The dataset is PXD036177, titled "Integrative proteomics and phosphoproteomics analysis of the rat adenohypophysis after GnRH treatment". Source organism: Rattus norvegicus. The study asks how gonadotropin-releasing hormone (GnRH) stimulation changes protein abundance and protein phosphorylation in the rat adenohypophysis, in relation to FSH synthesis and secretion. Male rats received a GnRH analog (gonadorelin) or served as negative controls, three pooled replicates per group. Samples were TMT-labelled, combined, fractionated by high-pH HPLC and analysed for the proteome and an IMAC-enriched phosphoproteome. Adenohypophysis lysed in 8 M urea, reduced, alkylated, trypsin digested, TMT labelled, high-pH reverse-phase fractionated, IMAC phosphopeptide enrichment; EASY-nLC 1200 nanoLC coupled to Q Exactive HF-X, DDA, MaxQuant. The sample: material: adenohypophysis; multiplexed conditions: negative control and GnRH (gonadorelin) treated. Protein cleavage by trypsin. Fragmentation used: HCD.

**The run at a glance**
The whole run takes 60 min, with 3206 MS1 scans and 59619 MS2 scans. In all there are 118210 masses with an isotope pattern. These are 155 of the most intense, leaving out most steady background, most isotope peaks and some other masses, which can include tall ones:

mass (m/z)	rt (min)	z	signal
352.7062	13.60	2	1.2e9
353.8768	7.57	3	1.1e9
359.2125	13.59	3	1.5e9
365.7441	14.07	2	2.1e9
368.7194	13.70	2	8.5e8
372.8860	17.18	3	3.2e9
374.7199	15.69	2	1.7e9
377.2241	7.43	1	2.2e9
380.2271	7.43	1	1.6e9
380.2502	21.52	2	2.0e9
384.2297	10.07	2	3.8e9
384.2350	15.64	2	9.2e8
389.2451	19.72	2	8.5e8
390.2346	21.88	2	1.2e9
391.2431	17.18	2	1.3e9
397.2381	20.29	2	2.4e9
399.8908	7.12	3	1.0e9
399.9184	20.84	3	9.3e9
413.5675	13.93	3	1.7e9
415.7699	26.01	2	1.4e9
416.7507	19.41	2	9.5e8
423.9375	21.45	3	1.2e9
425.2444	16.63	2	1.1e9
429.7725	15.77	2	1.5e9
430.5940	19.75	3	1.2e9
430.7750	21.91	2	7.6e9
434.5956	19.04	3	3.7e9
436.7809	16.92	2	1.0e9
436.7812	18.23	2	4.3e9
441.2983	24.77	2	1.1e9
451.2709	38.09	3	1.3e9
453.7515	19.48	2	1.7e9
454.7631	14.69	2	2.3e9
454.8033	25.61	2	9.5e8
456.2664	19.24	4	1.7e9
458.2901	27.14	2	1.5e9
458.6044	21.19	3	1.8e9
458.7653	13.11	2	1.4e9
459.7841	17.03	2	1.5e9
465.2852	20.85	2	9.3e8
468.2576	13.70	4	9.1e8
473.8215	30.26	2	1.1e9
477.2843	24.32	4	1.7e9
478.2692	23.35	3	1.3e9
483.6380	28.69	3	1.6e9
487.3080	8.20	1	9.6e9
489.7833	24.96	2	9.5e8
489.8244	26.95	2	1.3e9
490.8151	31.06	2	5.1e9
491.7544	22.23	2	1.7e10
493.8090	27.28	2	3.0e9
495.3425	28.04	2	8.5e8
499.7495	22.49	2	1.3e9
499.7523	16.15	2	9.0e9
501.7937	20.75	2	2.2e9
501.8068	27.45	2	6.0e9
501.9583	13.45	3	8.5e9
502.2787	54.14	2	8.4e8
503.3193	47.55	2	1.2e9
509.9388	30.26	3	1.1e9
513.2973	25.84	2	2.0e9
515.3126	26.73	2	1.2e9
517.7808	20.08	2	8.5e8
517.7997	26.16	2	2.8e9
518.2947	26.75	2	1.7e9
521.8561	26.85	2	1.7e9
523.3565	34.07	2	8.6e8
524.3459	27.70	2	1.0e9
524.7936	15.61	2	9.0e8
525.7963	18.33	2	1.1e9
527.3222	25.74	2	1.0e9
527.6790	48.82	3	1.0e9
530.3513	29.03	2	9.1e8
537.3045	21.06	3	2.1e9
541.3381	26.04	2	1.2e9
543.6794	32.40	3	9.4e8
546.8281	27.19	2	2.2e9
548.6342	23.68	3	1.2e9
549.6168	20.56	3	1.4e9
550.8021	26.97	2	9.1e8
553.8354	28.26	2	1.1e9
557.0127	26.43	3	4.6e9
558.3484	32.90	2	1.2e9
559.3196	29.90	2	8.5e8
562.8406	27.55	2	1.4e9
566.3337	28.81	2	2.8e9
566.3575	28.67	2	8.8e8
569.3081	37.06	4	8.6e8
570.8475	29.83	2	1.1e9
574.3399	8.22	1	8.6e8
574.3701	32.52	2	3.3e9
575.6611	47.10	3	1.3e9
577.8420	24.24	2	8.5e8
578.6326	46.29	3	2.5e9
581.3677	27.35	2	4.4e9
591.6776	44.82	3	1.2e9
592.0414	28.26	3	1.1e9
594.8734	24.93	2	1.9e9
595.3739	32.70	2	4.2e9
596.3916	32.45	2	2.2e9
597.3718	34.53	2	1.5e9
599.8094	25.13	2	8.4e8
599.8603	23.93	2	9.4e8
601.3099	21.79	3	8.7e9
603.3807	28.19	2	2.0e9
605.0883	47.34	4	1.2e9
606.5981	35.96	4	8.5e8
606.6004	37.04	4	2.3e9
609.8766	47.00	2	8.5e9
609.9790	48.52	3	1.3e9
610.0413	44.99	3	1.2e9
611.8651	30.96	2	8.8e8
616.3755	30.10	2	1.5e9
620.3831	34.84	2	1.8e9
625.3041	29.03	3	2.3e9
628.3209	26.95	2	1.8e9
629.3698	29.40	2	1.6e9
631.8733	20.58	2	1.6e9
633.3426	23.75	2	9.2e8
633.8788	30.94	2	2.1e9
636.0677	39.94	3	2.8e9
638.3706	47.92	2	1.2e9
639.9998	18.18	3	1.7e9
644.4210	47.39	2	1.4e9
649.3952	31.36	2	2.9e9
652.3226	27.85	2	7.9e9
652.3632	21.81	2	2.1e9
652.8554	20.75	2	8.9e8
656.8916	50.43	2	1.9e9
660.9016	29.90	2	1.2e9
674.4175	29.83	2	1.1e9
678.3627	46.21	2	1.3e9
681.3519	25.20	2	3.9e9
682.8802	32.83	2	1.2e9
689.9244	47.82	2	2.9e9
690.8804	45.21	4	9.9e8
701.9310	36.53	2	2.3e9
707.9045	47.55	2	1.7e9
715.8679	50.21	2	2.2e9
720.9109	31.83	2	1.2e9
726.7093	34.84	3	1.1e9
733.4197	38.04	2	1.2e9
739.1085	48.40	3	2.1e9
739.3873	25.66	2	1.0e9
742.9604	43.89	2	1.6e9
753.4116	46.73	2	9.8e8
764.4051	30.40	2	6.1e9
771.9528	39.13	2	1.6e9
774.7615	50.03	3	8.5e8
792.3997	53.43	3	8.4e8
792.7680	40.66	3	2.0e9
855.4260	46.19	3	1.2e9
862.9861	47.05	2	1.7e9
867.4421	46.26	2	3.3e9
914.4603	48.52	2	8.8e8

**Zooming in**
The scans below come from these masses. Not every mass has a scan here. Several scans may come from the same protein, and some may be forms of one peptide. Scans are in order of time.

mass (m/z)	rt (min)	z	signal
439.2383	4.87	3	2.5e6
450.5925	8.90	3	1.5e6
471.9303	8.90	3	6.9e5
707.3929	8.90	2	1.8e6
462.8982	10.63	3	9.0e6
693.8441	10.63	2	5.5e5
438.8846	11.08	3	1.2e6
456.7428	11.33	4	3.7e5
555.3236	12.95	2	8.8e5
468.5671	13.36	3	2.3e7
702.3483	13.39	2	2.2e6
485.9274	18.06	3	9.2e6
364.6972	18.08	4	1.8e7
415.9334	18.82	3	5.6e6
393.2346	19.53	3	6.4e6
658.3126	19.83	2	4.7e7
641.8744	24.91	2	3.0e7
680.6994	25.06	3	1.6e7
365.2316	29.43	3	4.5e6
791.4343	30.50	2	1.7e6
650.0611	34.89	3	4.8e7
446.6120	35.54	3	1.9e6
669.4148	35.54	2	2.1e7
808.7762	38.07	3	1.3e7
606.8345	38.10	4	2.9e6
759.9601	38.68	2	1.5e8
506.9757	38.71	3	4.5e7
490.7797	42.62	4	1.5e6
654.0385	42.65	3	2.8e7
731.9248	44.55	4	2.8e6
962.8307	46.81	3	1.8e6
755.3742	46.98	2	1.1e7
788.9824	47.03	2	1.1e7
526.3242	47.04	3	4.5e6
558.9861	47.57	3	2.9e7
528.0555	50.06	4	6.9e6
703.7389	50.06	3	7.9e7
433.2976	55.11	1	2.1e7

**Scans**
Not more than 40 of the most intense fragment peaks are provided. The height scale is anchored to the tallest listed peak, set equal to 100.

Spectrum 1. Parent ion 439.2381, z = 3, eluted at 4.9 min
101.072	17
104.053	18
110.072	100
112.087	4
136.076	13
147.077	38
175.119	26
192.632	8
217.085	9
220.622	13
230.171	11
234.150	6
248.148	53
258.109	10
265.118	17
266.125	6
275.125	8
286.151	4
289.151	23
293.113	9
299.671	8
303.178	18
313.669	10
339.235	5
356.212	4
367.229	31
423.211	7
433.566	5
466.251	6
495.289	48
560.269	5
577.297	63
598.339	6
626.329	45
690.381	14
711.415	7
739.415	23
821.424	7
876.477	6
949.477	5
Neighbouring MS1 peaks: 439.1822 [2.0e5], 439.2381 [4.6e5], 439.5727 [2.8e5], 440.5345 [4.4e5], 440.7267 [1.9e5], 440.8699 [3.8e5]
Peptide: [TMT6plex]-HQMIHHQR
Confidence: 0.99
Next best: nothing close
Assignments:
* 101.072 = immonium Q
* 104.053 = immonium M
* 110.072 = immonium H
* 112.087 = immonium R-NH3
* 175.119 = y1
* 220.622 = y3++
* 230.171 = whole tag
* 248.148 = b2++
* 266.125 = HQ internal
* 275.125 = HH internal
* 286.151 = y2-NH3
* 289.151 = y4++
* 303.178 = y2
* 313.669 = b3++
* 339.235 = a1
* 367.229 = b1
* 423.211 = y3-NH3
* 433.566 = p-NH3+++
* 495.289 = b2
* 560.269 = y4-NH3
* 577.297 = y4
* 598.339 = a3
* 626.329 = b3
* 690.381 = y5
* 711.415 = a4
* 739.415 = b4
* 821.424 = y6
* 876.477 = b5
* 949.477 = y7

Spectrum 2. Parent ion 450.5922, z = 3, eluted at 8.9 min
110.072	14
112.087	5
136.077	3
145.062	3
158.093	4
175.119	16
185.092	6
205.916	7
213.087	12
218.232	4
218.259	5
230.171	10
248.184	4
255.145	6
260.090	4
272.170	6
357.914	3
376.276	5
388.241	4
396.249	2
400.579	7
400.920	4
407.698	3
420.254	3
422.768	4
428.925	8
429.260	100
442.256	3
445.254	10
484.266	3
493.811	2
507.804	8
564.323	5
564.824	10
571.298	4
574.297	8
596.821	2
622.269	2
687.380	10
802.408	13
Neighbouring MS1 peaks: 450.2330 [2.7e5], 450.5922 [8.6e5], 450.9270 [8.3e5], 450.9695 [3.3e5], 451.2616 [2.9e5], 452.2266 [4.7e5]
Peptide: [TMT6plex]-M[Oxidation]ETNK[TMT6plex]PR
Confidence: 0.90
Next best: nothing close
Assignments:
* 112.087 = immonium R-NH3
* 158.093 = y1-NH3
* 175.119 = y1
* 230.171 = whole tag
* 255.145 = y2-NH3
* 272.170 = y2
* 422.768 = y5++
* 429.260 = p-CH4SO+++

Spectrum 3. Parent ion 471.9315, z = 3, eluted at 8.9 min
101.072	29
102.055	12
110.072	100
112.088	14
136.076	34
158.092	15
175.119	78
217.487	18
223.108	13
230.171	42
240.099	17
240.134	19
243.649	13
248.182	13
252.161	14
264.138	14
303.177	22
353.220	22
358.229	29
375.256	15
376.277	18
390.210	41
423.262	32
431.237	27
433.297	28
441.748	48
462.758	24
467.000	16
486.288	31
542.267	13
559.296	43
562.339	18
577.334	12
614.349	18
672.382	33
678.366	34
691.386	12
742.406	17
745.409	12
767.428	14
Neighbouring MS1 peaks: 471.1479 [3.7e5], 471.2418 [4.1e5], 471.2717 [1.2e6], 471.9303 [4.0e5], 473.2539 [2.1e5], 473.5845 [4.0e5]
Peptide: [TMT6plex]-QQQQLQQQR
Confidence: 0.99
Next best: nothing close
Assignments:
* 101.072 = immonium Q
* 112.088 = immonium R-NH3
* 158.092 = y1-NH3
* 175.119 = y1
* 230.171 = whole tag
* 303.177 = y2
* 358.229 = b1
* 431.237 = y3
* 486.288 = b2
* 542.267 = y4-NH3
* 559.296 = y4
* 614.349 = b3
* 672.382 = y5
* 742.406 = b4

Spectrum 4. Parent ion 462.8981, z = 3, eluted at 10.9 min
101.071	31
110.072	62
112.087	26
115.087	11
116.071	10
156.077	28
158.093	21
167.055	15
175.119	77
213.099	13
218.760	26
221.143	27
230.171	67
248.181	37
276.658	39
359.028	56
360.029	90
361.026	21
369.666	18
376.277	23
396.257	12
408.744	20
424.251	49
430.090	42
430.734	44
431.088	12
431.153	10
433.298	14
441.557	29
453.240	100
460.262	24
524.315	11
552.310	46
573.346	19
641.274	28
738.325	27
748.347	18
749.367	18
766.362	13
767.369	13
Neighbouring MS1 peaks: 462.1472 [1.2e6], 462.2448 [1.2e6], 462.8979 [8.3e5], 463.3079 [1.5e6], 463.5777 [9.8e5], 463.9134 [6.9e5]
Peptide: [TMT6plex]-GHQPPPEMAGH
Confidence: 0.99
Next best: nothing close
Assignments:
* 101.071 = immonium Q
* 110.072 = immonium H
* 156.077 = y1
* 213.099 = y2
* 230.171 = whole tag
* 276.658 = b3++
* 369.666 = y7++
* 396.257 = a2
* 424.251 = b2
* 524.315 = a3
* 552.310 = b3
* 641.274 = y6
* 738.325 = y7

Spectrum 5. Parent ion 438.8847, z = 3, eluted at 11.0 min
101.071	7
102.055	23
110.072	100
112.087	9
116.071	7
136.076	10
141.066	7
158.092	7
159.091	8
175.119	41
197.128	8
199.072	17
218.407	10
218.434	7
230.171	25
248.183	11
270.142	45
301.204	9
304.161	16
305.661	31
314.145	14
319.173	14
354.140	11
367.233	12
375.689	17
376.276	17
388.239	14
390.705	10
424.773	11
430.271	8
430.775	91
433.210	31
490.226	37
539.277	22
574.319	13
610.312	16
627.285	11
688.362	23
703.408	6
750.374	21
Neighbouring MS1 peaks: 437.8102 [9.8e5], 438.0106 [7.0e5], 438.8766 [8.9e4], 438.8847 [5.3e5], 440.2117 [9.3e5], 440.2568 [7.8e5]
Peptide: [TMT6plex]-ASWNHGEER
Confidence: 0.99
Next best: nothing close
Assignments:
* 102.055 = immonium E
* 110.072 = immonium H
* 112.087 = immonium R-NH3
* 158.092 = y1-NH3
* 159.091 = immonium W
* 175.119 = y1
* 230.171 = whole tag
* 301.204 = b1
* 304.161 = y2
* 314.145 = y5++
* 388.239 = b2
* 490.226 = y4
* 574.319 = b3
* 627.285 = y5
* 688.362 = b4

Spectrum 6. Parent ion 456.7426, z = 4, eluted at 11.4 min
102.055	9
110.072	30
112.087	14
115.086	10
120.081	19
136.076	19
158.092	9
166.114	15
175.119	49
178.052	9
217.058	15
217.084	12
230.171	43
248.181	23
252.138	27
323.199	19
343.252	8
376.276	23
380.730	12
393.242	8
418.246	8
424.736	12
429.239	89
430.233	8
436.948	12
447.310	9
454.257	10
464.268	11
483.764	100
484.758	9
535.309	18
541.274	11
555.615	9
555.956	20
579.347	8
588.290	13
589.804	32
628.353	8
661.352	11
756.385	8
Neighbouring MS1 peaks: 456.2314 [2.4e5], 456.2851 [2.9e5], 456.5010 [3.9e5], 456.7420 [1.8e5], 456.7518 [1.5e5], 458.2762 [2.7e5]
Peptide: [TMT6plex]-FSAPPSRPHDGDRR
Confidence: 0.65
Next best: nothing close
Assignments:
* 110.072 = immonium H
* 112.087 = immonium R-NH3
* 120.081 = immonium F
* 158.092 = y1-NH3
* 166.114 = y2++
* 175.119 = y1
* 230.171 = whole tag
* 252.138 = y4++
* 464.268 = b2
* 535.309 = b3
* 588.290 = y10-NH3++
* 661.352 = b10++

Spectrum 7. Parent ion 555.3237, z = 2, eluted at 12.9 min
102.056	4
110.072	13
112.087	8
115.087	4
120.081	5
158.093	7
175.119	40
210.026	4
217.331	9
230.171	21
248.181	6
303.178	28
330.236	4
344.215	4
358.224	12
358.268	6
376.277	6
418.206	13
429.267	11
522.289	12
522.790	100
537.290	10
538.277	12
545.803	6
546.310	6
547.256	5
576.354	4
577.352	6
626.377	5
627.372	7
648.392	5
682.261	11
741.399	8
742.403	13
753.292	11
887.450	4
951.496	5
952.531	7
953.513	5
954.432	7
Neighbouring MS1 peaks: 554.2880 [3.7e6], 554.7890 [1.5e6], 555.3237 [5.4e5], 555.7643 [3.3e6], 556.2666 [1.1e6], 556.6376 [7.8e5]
Peptide: unassigned

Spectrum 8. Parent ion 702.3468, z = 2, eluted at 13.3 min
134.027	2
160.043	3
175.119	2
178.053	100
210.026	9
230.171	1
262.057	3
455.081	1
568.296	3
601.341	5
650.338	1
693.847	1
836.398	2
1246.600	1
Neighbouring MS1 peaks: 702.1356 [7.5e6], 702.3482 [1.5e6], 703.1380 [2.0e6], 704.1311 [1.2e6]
Peptide: [TMT6plex]-SAFDADHAGQR
Confidence: 0.90
Next best: nothing close
Assignments:
* 175.119 = y1
* 230.171 = whole tag
* 568.296 = y5
* 650.338 = b4
* 693.847 = p-NH3++
* 836.398 = b6

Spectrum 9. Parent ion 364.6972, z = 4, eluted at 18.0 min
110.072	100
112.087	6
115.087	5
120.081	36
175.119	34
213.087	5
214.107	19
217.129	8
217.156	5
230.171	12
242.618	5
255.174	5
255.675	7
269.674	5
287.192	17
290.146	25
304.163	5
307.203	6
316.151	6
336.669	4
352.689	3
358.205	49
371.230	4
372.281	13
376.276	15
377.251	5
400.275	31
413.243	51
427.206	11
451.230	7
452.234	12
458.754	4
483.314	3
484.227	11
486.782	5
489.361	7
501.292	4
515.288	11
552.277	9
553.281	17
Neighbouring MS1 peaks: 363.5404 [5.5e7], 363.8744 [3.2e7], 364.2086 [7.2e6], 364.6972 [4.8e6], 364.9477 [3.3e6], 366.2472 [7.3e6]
Peptide: [TMT6plex]-GLGRPDFGHDR
Confidence: 0.99
Next best: nothing close
Assignments:
* 110.072 = immonium H
* 112.087 = immonium R-NH3
* 120.081 = immonium F
* 175.119 = y1
* 213.087 = PD internal
* 214.107 = y3++
* 230.171 = whole tag
* 242.618 = y4++
* 287.192 = b1
* 290.146 = y2
* 307.203 = b4++
* 316.151 = y5++
* 372.281 = a2
* 400.275 = b2
* 413.243 = b6++
* 427.206 = y3
* 484.227 = y4
* 486.782 = b7++
* 515.288 = b8++

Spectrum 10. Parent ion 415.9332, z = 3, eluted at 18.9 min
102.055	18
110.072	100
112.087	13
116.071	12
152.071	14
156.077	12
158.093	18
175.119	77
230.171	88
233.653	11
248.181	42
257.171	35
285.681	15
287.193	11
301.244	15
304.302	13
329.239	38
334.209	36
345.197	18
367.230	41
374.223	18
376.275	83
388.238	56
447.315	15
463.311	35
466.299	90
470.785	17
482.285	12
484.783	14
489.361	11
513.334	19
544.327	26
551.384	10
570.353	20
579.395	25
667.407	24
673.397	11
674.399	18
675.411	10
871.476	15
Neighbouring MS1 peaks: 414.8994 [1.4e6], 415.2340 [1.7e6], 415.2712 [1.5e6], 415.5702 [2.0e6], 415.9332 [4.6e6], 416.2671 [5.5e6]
Peptide: [TMT6plex]-VHLPGHK[TMT6plex]
Confidence: 0.99
Next best: nothing close
Assignments:
* 110.072 = immonium H
* 230.171 = whole tag
* 233.653 = b2++
* 257.171 = y2++
* 285.681 = y3++
* 301.244 = a1
* 329.239 = b1
* 334.209 = y4++
* 367.230 = b5++
* 376.275 = y1
* 466.299 = b2
* 513.334 = y2
* 551.384 = a3
* 570.353 = y3
* 667.407 = y4

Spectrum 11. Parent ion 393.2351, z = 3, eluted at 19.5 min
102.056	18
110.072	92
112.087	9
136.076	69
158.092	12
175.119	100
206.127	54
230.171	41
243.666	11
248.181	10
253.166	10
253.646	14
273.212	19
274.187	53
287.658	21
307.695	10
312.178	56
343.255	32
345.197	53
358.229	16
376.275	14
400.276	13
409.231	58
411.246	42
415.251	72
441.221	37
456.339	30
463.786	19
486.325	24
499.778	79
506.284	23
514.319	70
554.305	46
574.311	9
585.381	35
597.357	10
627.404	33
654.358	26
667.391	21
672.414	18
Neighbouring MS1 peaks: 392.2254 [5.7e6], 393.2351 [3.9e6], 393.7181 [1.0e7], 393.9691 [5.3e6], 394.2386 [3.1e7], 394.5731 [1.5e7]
Peptide: [TMT6plex]-IIESPPHR
Confidence: 0.99
Next best: nothing close
Assignments:
* 102.056 = immonium E
* 110.072 = immonium H
* 112.087 = immonium R-NH3
* 158.092 = y1-NH3
* 175.119 = y1
* 230.171 = whole tag
* 253.646 = y4++
* 312.178 = y2
* 343.255 = b1
* 409.231 = y3
* 456.339 = b2
* 506.284 = y4
* 585.381 = b3
* 672.414 = b4

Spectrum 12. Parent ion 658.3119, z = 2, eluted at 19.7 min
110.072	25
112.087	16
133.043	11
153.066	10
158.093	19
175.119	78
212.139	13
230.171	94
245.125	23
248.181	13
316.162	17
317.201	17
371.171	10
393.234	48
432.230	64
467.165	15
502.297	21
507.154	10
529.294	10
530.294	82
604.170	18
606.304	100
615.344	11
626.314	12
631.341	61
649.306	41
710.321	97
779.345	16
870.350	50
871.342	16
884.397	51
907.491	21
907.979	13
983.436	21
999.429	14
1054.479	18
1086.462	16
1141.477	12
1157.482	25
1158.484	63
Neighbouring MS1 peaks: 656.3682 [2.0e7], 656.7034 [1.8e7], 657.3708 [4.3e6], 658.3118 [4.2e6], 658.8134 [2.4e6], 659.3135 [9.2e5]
Peptide: [TMT6plex]-SDYDC[Carbamidomethyl]IASR
Confidence: 0.99
Next best: nothing close
Assignments:
* 112.087 = immonium R-NH3
* 133.043 = immonium C(cam)
* 158.093 = y1-NH3
* 175.119 = y1
* 230.171 = whole tag
* 245.125 = y2-NH3
* 316.162 = y3-NH3
* 317.201 = b1
* 432.230 = b2
* 606.304 = y5
* 649.306 = p-H2O++
* 710.321 = b4
* 870.350 = b5
* 884.397 = y7
* 983.436 = b6
* 999.429 = y8
* 1054.479 = b7

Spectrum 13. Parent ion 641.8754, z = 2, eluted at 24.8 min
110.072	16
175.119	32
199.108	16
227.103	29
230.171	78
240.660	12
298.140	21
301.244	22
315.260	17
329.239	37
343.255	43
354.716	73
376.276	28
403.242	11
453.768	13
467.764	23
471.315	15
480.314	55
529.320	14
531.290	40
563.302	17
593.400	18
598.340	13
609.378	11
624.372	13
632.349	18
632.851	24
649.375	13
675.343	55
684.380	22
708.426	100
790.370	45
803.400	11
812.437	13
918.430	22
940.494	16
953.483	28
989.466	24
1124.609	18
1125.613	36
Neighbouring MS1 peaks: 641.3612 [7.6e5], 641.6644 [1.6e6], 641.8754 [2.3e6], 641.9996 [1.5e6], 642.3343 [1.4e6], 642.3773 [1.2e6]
Peptide: [TMT6plex]-LQYSGEK[TMT6plex]
Confidence: 0.55
Next best: nothing close
Assignments:
* 230.171 = whole tag
* 315.260 = a1
* 343.255 = b1
* 376.276 = y1
* 471.315 = b2
* 632.349 = y4-NH3
* 649.375 = y4
* 812.437 = y5
* 940.494 = y6

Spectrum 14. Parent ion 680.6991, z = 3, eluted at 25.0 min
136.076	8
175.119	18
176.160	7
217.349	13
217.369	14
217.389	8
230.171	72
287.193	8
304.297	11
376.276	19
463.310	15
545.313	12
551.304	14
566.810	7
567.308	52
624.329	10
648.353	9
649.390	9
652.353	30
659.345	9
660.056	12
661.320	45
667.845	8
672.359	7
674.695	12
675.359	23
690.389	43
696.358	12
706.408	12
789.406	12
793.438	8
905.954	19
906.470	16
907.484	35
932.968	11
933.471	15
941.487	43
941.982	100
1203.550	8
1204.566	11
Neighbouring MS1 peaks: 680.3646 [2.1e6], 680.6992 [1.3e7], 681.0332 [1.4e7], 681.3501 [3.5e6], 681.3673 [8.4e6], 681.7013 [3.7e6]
Peptide: [TMT6plex]-GVC[Carbamidomethyl]DK[TMT6plex]DNSGWSK[TMT6plex]
Confidence: 0.99
Next best: nothing close
Assignments:
* 230.171 = whole tag
* 287.193 = b1
* 376.276 = y1
* 463.310 = y2
* 567.308 = b6++
* 624.329 = b7++
* 649.390 = y3
* 661.320 = b4
* 667.845 = b8++
* 674.695 = p-H2O+++
* 690.389 = y8++
* 696.358 = b9++
* 706.408 = y4
* 793.438 = y5
* 907.484 = y6

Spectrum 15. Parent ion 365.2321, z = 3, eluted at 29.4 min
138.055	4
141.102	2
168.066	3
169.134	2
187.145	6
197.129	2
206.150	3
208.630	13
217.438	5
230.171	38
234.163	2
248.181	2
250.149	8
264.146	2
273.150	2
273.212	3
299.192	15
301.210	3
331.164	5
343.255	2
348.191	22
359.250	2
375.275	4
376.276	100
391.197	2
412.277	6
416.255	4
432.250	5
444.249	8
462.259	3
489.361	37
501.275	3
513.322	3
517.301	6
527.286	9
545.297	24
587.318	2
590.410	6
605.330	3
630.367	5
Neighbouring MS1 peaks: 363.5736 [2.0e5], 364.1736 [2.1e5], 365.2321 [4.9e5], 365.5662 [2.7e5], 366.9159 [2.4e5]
Peptide: unassigned

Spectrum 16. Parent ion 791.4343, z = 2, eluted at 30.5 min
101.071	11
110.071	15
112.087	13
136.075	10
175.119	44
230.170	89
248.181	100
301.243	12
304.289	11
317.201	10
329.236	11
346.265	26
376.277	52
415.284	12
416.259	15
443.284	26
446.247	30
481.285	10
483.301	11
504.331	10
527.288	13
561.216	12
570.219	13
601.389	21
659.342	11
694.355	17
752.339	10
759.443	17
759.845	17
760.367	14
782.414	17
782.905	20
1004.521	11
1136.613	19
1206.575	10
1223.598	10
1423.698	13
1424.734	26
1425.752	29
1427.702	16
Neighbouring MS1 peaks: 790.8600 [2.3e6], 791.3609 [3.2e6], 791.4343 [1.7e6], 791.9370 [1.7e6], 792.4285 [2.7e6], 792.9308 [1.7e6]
Peptide: unassigned

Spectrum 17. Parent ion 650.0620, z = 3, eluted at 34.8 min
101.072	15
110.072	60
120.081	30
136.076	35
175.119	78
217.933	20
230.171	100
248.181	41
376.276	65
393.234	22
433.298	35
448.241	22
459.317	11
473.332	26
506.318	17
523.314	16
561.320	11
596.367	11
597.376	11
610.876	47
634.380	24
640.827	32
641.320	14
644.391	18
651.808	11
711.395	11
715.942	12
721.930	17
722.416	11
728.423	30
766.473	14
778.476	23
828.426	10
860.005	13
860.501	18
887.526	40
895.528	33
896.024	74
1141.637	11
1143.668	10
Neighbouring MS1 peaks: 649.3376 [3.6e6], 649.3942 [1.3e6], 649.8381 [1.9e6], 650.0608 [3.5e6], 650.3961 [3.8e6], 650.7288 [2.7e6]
Peptide: [TMT6plex]-YIQQTK[TMT6plex]PLTLER
Confidence: 0.99
Next best: nothing close
Assignments:
* 101.072 = immonium Q
* 136.076 = immonium Y
* 175.119 = y1
* 230.171 = whole tag
* 393.234 = b1
* 506.318 = b2
* 610.876 = b6++
* 634.380 = b3
* 644.391 = p-NH3+++
* 711.395 = y6-NH3
* 715.942 = b8++
* 721.930 = y10++
* 728.423 = y6
* 766.473 = b9++
* 778.476 = y11++
* 887.526 = b11++

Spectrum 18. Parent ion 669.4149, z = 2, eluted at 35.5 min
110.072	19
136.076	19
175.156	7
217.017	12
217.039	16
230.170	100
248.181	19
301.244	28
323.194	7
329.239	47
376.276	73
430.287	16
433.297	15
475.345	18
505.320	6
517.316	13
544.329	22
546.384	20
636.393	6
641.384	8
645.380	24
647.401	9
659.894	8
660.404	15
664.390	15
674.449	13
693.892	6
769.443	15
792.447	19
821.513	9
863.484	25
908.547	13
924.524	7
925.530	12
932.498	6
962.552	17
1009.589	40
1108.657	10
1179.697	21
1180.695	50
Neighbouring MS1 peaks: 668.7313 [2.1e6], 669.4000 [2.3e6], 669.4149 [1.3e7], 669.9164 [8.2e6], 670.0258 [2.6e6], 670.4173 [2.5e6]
Peptide: [TMT6plex]-VTSFQAVK[TMT6plex]
Confidence: 0.99
Next best: nothing close
Assignments:
* 230.170 = whole tag
* 301.244 = a1
* 329.239 = b1
* 376.276 = y1
* 430.287 = b2
* 475.345 = y2
* 517.316 = b3
* 546.384 = y3
* 636.393 = a4
* 660.404 = p-H2O++
* 664.390 = b4
* 792.447 = b5
* 821.513 = y5
* 863.484 = b6
* 908.547 = y6
* 962.552 = b7
* 1009.589 = y7
Probable co-eluting peptide: [TMT6plex]-NSLPQYQATMPDGK[TMT6plex] (3+, m/z 670.03): y2 433.297, b3 544.329, b4 641.384, y4 645.380, b5 769.443

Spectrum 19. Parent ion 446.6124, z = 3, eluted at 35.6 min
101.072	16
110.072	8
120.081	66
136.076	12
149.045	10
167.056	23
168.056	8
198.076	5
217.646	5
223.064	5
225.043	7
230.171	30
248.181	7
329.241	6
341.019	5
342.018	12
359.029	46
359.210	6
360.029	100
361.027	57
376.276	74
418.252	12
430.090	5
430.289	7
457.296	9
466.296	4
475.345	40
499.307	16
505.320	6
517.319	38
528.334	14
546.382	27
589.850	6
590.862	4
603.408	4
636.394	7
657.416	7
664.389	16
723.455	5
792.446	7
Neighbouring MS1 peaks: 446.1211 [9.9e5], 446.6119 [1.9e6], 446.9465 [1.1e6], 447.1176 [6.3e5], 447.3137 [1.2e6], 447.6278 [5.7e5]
The same neutral mass as scan 18, in a different charge state and at about the same time. Shared peaks include that scan's b1, b2, b3, b4, b5, y1, y2 and y3.
Peptide: [TMT6plex]-VTSFQAVK[TMT6plex]
Confidence: 0.99
Next best: nothing close
Assignments:
* 101.072 = immonium Q
* 120.081 = immonium F
* 230.171 = whole tag
* 329.241 = b1
* 376.276 = y1
* 430.289 = b2
* 475.345 = y2
* 499.307 = b3-H2O
* 517.319 = b3
* 546.382 = y3
* 636.394 = a4
* 657.416 = y4-NH3
* 664.389 = b4
* 792.446 = b5

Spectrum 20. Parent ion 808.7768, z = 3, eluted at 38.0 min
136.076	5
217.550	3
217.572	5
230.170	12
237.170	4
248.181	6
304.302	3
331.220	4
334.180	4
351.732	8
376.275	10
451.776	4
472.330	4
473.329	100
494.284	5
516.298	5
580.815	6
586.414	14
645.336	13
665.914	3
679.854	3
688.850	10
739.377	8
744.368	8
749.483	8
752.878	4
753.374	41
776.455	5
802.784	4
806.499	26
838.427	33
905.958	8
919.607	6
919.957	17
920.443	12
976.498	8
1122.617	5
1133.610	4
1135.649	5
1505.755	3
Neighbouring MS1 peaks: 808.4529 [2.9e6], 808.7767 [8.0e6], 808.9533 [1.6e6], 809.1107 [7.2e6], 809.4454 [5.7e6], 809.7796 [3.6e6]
Peptide: [TMT6plex]-K[TMT6plex]DAEEEESELGYIPK[TMT6plex]
Confidence: 0.99
Next best: nothing close
Assignments:
* 136.076 = immonium Y
* 230.170 = whole tag
* 237.170 = y2++
* 351.732 = b2++
* 376.275 = y1
* 451.776 = b4++
* 473.329 = y2
* 516.298 = b5++
* 580.815 = b6++
* 586.414 = y3
* 645.336 = b7++
* 679.854 = b8-H2O++
* 688.850 = b8++
* 744.368 = b9-H2O++
* 749.483 = y4
* 753.374 = b9++
* 802.784 = p-H2O+++
* 806.499 = y5
* 838.427 = b11++
* 919.957 = b12++
* 976.498 = b13++
* 1135.649 = y8
* 1505.755 = b9

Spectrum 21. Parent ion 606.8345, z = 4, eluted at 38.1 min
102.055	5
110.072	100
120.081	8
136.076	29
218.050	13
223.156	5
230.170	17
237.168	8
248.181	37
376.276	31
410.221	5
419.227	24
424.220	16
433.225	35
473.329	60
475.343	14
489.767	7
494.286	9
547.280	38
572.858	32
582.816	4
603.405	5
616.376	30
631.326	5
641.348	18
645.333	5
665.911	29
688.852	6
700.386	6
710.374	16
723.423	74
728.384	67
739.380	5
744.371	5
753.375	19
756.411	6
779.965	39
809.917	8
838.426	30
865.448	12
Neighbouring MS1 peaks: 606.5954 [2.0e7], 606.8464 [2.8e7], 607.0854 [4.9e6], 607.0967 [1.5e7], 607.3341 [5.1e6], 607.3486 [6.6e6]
Same neutral mass as scan 20, at another charge and at about the same time. The peaks in common include scan 20's b7++, b8++, b9++, b11++, y1, y2 and y2++.
Peptide: [TMT6plex]-K[TMT6plex]DAEEEESELGYIPK[TMT6plex]
Confidence: 0.99
Next best: nothing close
Assignments:
* 102.055 = immonium E
* 136.076 = immonium Y
* 230.170 = whole tag
* 237.168 = y2++
* 376.276 = y1
* 473.329 = y2
* 645.333 = b7++
* 688.852 = b8++
* 744.371 = b9-H2O++
* 753.375 = b9++
* 809.917 = b10++
* 838.426 = b11++

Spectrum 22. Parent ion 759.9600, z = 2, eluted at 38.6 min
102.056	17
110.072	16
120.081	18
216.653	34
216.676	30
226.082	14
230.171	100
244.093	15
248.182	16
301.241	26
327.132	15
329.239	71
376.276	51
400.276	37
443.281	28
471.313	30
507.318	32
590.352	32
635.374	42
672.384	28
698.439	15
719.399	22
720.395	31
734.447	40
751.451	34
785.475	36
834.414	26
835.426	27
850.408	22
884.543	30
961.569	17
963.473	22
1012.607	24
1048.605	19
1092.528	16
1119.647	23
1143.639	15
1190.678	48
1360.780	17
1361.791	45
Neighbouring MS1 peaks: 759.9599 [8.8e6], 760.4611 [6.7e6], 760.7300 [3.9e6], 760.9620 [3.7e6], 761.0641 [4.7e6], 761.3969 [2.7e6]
Peptide: [TMT6plex]-VAASNIVQMK[TMT6plex]
Confidence: 0.99
Next best: nothing close
Assignments:
* 230.171 = whole tag
* 301.241 = a1
* 329.239 = b1
* 376.276 = y1
* 400.276 = b2
* 471.313 = b3
* 507.318 = y2
* 635.374 = y3
* 672.384 = b5
* 734.447 = y4
* 751.451 = p-NH3++
* 785.475 = b6
* 884.543 = b7
* 961.569 = y6
* 1012.607 = b8
* 1048.605 = y7
* 1119.647 = y8
* 1143.639 = b9
* 1190.678 = y9

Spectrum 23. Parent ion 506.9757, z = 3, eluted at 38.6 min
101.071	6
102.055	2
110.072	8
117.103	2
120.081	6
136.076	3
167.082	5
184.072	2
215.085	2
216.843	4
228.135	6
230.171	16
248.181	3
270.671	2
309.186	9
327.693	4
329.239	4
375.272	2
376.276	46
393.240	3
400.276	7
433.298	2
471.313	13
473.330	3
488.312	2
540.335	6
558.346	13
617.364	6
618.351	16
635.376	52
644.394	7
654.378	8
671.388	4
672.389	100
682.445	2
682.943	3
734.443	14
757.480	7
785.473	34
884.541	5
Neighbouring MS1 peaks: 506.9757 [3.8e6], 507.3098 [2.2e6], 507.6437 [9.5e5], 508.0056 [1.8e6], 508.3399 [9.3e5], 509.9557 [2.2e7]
The same neutral mass as scan 22, at another charge and at about the same time. Shared peaks include that scan's b2, b3, b5, b6, b7, y1, y3 and y4.
Peptide: [TMT6plex]-VAASNIVQMK[TMT6plex]
Confidence: 0.99
Next best: nothing close
Assignments:
* 101.071 = immonium Q
* 228.135 = NI internal
* 230.171 = whole tag
* 329.239 = b1
* 376.276 = y1
* 400.276 = b2
* 471.313 = b3
* 540.335 = b4-H2O
* 558.346 = b4
* 617.364 = y3-H2O
* 618.351 = y3-NH3
* 635.376 = y3
* 644.394 = a5
* 654.378 = b5-H2O
* 672.389 = b5
* 734.443 = y4
* 757.480 = a6
* 785.473 = b6
* 884.541 = b7

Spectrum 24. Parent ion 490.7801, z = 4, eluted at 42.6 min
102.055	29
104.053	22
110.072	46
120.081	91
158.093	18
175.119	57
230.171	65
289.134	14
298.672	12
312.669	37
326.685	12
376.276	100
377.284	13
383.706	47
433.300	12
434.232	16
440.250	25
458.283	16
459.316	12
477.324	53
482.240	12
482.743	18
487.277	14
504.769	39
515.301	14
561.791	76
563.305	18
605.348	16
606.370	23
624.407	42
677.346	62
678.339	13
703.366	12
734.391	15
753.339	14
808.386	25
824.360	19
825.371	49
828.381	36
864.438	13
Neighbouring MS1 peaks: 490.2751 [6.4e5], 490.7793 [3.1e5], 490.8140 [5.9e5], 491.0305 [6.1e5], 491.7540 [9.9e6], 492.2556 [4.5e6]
Peptide: [TMT6plex]-DGIHNLENITFTK[TMT6plex]
Confidence: 0.99
Next best: nothing close
Assignments:
* 102.055 = immonium E
* 110.072 = immonium H
* 120.081 = immonium F
* 230.171 = whole tag
* 326.685 = b4++
* 376.276 = y1
* 383.706 = b5++
* 440.250 = b6++
* 459.316 = y2-H2O
* 477.324 = y2
* 504.769 = b7++
* 515.301 = b3
* 561.791 = b8++

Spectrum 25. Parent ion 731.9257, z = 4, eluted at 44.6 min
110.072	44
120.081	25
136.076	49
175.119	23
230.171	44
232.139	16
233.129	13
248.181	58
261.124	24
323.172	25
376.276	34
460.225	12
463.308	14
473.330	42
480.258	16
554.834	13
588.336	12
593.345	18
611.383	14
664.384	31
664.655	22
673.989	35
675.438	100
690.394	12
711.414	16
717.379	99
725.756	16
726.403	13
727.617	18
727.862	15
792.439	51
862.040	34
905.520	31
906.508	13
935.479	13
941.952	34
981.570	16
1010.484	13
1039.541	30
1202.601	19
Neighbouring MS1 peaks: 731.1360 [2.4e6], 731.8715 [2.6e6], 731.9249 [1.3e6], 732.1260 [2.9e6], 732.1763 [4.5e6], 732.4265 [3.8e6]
Peptide: [TMT6plex]-PNFEPPQYPYIPAHITK[TMT6plex]PK[TMT6plex]
Confidence: 0.90
Next best: nothing close
Assignments:
* 110.072 = immonium H
* 120.081 = immonium F
* 136.076 = immonium Y
* 230.171 = whole tag
* 233.129 = YP-CO internal
* 261.124 = YP internal
* 323.172 = PPQ internal
* 376.276 = y1
* 473.330 = y2
* 588.336 = b3
* 675.438 = y8++
* 717.379 = b4
* 862.040 = y11++
* 1039.541 = b7
* 1202.601 = b8

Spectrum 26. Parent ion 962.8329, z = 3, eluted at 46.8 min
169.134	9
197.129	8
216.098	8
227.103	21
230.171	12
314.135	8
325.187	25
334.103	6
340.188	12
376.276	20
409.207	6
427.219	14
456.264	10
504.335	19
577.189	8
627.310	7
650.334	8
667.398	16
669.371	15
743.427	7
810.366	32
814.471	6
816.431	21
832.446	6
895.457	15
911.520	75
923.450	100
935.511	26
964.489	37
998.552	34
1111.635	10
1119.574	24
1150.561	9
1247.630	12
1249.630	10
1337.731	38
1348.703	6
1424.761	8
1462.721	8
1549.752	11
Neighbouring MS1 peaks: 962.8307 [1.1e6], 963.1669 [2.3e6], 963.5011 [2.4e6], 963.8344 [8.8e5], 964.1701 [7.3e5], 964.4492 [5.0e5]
Peptide: [TMT6plex]-YQEC[Carbamidomethyl]IPVQSGASPELSPFYQK[TMT6plex]
Confidence: 0.99
Next best: nothing close
Assignments:
* 169.134 = PV-CO internal
* 197.129 = PV internal
* 216.098 = QS internal
* 227.103 = PE internal
* 230.171 = whole tag
* 314.135 = SPE internal
* 325.187 = PVQ internal
* 340.188 = PEL internal
* 376.276 = y1
* 427.219 = SPEL internal
* 456.264 = y5++
* 504.335 = y2
* 650.334 = b3
* 667.398 = y3
* 669.371 = y9++
* 810.366 = b4
* 814.471 = y4
* 895.457 = a5
* 911.520 = y5
* 923.450 = b5
* 998.552 = y6
* 1111.635 = y7
* 1119.574 = b7
* 1247.630 = b8
* 1337.731 = y9
* 1424.761 = y10
* 1462.721 = b11
* 1549.752 = b12

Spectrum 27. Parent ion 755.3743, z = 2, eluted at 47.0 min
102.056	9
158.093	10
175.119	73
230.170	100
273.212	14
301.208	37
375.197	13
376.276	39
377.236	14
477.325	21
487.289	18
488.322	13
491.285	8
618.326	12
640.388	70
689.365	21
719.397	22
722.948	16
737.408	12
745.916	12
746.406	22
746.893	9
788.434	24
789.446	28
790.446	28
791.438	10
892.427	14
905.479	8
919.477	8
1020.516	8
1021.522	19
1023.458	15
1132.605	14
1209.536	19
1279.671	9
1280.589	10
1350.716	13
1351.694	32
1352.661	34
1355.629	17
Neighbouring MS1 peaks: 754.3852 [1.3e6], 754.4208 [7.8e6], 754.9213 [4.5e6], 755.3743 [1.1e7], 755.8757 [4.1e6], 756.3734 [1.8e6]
Peptide: [TMT6plex]-AWMAVMSEAER
Confidence: 0.99
Next best: nothing close
Assignments:
* 102.056 = immonium E
* 158.093 = y1-NH3
* 175.119 = y1
* 230.170 = whole tag
* 273.212 = a1
* 301.208 = b1
* 375.197 = y3
* 487.289 = b2
* 618.326 = b3
* 689.365 = b4
* 788.434 = b5
* 892.427 = y8
* 919.477 = b6
* 1023.458 = y9
* 1209.536 = y10
Probable co-eluting peptide: [TMT6plex]-FNLDATELSIR (2+, m/z 754.42): y4 488.322, b2 491.285, b4 719.397, y7 789.446, b7 1020.516

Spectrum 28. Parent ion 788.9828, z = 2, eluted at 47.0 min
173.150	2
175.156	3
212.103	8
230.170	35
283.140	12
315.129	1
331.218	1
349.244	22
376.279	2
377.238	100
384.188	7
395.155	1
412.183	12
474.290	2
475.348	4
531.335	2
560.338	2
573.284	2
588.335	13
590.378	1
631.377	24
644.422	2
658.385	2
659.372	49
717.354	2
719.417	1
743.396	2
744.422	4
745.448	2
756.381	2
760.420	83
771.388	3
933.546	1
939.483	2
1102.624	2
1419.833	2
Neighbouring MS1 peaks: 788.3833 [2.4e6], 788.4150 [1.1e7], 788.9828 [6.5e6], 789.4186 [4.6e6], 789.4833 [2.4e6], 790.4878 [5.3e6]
Peptide: [TMT6plex]-TSLLTLEDVK[TMT6plex]
Confidence: 0.90
Next best: nothing close
Assignments:
* 230.170 = whole tag
* 331.218 = b1
* 376.279 = y1
* 475.348 = y2
* 531.335 = b3
* 590.378 = y3
* 644.422 = b4
* 719.417 = y4
* 933.546 = y6
* 1102.624 = b8

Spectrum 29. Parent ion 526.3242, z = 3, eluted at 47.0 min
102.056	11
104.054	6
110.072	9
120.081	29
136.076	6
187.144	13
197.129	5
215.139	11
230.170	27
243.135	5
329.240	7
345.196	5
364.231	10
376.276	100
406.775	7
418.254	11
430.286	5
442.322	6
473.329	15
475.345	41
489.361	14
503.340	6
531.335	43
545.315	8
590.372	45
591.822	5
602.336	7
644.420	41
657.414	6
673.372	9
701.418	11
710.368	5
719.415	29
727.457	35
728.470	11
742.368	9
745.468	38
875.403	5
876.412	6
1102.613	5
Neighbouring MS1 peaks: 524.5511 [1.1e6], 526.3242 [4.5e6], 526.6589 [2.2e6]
The same neutral mass as scan 28, in a different charge state and at about the same time. The peaks in common include that scan's b3, b4, b8, y1, y2, y3 and y4.
Peptide: [TMT6plex]-TSLLTLEDVK[TMT6plex]
Confidence: 0.99
Next best: nothing close
Assignments:
* 102.056 = immonium E
* 187.144 = LT-CO internal
* 197.129 = LT-H2O internal
* 215.139 = LT internal
* 230.170 = whole tag
* 243.135 = LE internal
* 376.276 = y1
* 418.254 = b2
* 475.345 = y2
* 503.340 = a3
* 531.335 = b3
* 590.372 = y3
* 644.420 = b4
* 719.415 = y4
* 727.457 = b5-H2O
* 745.468 = b5
* 1102.613 = b8

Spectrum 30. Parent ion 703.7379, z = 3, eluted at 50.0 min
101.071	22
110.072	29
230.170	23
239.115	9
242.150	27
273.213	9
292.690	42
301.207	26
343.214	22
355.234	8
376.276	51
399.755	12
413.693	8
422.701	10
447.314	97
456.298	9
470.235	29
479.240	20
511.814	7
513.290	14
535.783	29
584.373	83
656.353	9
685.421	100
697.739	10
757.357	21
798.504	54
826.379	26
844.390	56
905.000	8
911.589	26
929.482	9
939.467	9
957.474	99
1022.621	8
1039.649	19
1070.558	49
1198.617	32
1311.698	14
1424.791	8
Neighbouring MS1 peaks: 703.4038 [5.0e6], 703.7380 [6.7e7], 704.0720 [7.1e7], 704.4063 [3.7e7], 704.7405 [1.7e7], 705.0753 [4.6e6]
Peptide: [TMT6plex]-APDEDSLIQLLTHAK[TMT6plex]
Confidence: 0.99
Next best: nothing close
Assignments:
* 101.071 = immonium Q
* 110.072 = immonium H
* 230.170 = whole tag
* 239.115 = TH internal
* 242.150 = IQ internal
* 273.213 = a1
* 292.690 = y3++
* 301.207 = b1
* 343.214 = y4++
* 355.234 = LIQ internal
* 376.276 = y1
* 399.755 = y5++
* 447.314 = y2
* 456.298 = y6++
* 511.814 = y7-NH3++
* 513.290 = b3
* 584.373 = y3
* 685.421 = y4
* 697.739 = p-H2O+++
* 757.357 = b5
* 798.504 = y5
* 826.379 = b6-H2O
* 844.390 = b6
* 905.000 = y14++
* 911.589 = y6
* 929.482 = a7
* 939.467 = b7-H2O
* 957.474 = b7
* 1022.621 = y7-NH3
* 1039.649 = y7
* 1070.558 = b8
* 1198.617 = b9
* 1311.698 = b10
* 1424.791 = b11

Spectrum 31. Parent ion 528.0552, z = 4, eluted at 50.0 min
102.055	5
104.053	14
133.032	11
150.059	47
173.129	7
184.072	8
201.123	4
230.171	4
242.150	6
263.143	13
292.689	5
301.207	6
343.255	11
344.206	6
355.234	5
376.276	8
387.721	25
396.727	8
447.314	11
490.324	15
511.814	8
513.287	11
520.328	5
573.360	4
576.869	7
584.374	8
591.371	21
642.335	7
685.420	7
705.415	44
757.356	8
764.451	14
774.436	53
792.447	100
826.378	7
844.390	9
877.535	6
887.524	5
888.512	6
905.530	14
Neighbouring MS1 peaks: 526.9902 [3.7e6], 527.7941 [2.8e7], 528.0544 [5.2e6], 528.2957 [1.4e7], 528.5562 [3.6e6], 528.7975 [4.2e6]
The same neutral mass as scan 30, at another charge and at about the same time. The peaks in common include that scan's b3, b5, b6, y1, y2, y3, y3++ and y4.
Peptide: [TMT6plex]-APDEDSLIQLLTHAK[TMT6plex]
Confidence: 0.99
Next best: nothing close
Assignments:
* 102.055 = immonium E
* 230.171 = whole tag
* 292.689 = y3++
* 301.207 = b1
* 376.276 = y1
* 447.314 = y2
* 511.814 = y7-NH3++
* 513.287 = b3
* 520.328 = y7++
* 576.869 = y8++
* 584.374 = y3
* 642.335 = b4
* 685.420 = y4
* 757.356 = b5
* 826.378 = b6-H2O
* 844.390 = b6

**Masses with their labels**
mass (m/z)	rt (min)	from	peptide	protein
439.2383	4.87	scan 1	[TMT6plex]-HQMIHHQR	Ylpm1
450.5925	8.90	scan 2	[TMT6plex]-M[Oxidation]ETNK[TMT6plex]PR	Dhx29
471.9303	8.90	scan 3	[TMT6plex]-QQQQLQQQR	Dhx29
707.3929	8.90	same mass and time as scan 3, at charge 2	[TMT6plex]-QQQQLQQQR	Dhx29
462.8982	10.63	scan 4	[TMT6plex]-GHQPPPEMAGH	Clstn3
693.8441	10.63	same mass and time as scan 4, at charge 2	[TMT6plex]-GHQPPPEMAGH	Clstn3
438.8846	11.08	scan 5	[TMT6plex]-ASWNHGEER	Ylpm1
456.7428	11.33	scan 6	[TMT6plex]-FSAPPSRPHDGDRR (uncertain)	Ylpm1, if the peptide is right
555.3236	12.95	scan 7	unknown	-
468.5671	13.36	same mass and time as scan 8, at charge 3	[TMT6plex]-SAFDADHAGQR	Ylpm1
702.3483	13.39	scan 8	[TMT6plex]-SAFDADHAGQR	Ylpm1
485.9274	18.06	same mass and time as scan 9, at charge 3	[TMT6plex]-GLGRPDFGHDR	Ylpm1
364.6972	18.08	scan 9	[TMT6plex]-GLGRPDFGHDR	Ylpm1
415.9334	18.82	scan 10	[TMT6plex]-VHLPGHK[TMT6plex]	Ylpm1
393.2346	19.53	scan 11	[TMT6plex]-IIESPPHR	Clstn3
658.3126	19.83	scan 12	[TMT6plex]-SDYDC[Carbamidomethyl]IASR	Ddx3y
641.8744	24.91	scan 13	[TMT6plex]-LQYSGEK[TMT6plex] (uncertain)	Clstn3, if the peptide is right
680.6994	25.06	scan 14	[TMT6plex]-GVC[Carbamidomethyl]DK[TMT6plex]DNSGWSK[TMT6plex]	Ddx3y
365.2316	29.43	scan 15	unknown	-
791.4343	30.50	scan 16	unknown	-
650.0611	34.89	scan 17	[TMT6plex]-YIQQTK[TMT6plex]PLTLER	Nudt21
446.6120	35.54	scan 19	[TMT6plex]-VTSFQAVK[TMT6plex]	Ylpm1
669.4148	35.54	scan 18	[TMT6plex]-VTSFQAVK[TMT6plex]	Ylpm1
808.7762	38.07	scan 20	[TMT6plex]-K[TMT6plex]DAEEEESELGYIPK[TMT6plex]	Ylpm1
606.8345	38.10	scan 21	[TMT6plex]-K[TMT6plex]DAEEEESELGYIPK[TMT6plex]	Ylpm1
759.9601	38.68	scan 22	[TMT6plex]-VAASNIVQMK[TMT6plex]	Psmb2
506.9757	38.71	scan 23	[TMT6plex]-VAASNIVQMK[TMT6plex]	Psmb2
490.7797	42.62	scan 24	[TMT6plex]-DGIHNLENITFTK[TMT6plex]	Psmb2
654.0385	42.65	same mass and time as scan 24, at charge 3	[TMT6plex]-DGIHNLENITFTK[TMT6plex]	Psmb2
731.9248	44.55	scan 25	[TMT6plex]-PNFEPPQYPYIPAHITK[TMT6plex]PK[TMT6plex]	Nudt21
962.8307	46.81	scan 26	[TMT6plex]-YQEC[Carbamidomethyl]IPVQSGASPELSPFYQK[TMT6plex]	Dhx29
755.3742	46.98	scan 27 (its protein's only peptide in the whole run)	[TMT6plex]-AWMAVMSEAER	Pacsin2 (rests on one peptide)
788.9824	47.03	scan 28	[TMT6plex]-TSLLTLEDVK[TMT6plex]	Dhx29
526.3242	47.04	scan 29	[TMT6plex]-TSLLTLEDVK[TMT6plex]	Dhx29
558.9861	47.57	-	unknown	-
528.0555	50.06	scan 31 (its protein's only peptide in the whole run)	[TMT6plex]-APDEDSLIQLLTHAK[TMT6plex]	Ptrh2 (rests on one peptide)
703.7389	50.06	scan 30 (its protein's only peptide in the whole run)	[TMT6plex]-APDEDSLIQLLTHAK[TMT6plex]	Ptrh2 (rests on one peptide)
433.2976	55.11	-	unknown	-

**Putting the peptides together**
- Scans 1, 5, 8, 9, 10, 18, 19, 20 and 21: 7 peptides of YLP motif-containing protein 1 (Ylpm1, A0A0G2JYQ3). These scans cover residues 126-133, 310-316, 499-506, 1139-1149, 1174-1182, 1662-1672 and 2013-2027 of its 2131 residues. Scan 6 may belong here too.
- Scans 2, 3, 26, 28 and 29: 4 peptides of ATP-dependent RNA helicase DHX29 (Dhx29, D3ZHW0). These scans cover residues 480-486, 499-507, 808-828 and 1169-1178 of its 1366 residues.
- Scans 4 and 11: 2 peptides of Calsyntenin-3 (Clstn3, Q8R553). These scans cover residues 824-834 and 949-956 of its 957 residues. Scan 13 may belong here too.
- Scans 12 and 14: 2 peptides of RNA helicase (Ddx3y, A0A8I6A7A4). These scans cover residues 48-59 and 96-104 of its 674 residues.
- Scans 17 and 25: 2 peptides of Cleavage and polyadenylation specificity factor subunit 5 (Nudt21, Q4KM65). These scans cover residues 24-35 and 151-169 of its 227 residues.
- Scans 22, 23 and 24: 2 peptides of Proteasome subunit beta type-2 (Psmb2, P40307). These scans cover residues 20-29 and 186-198 of its 201 residues.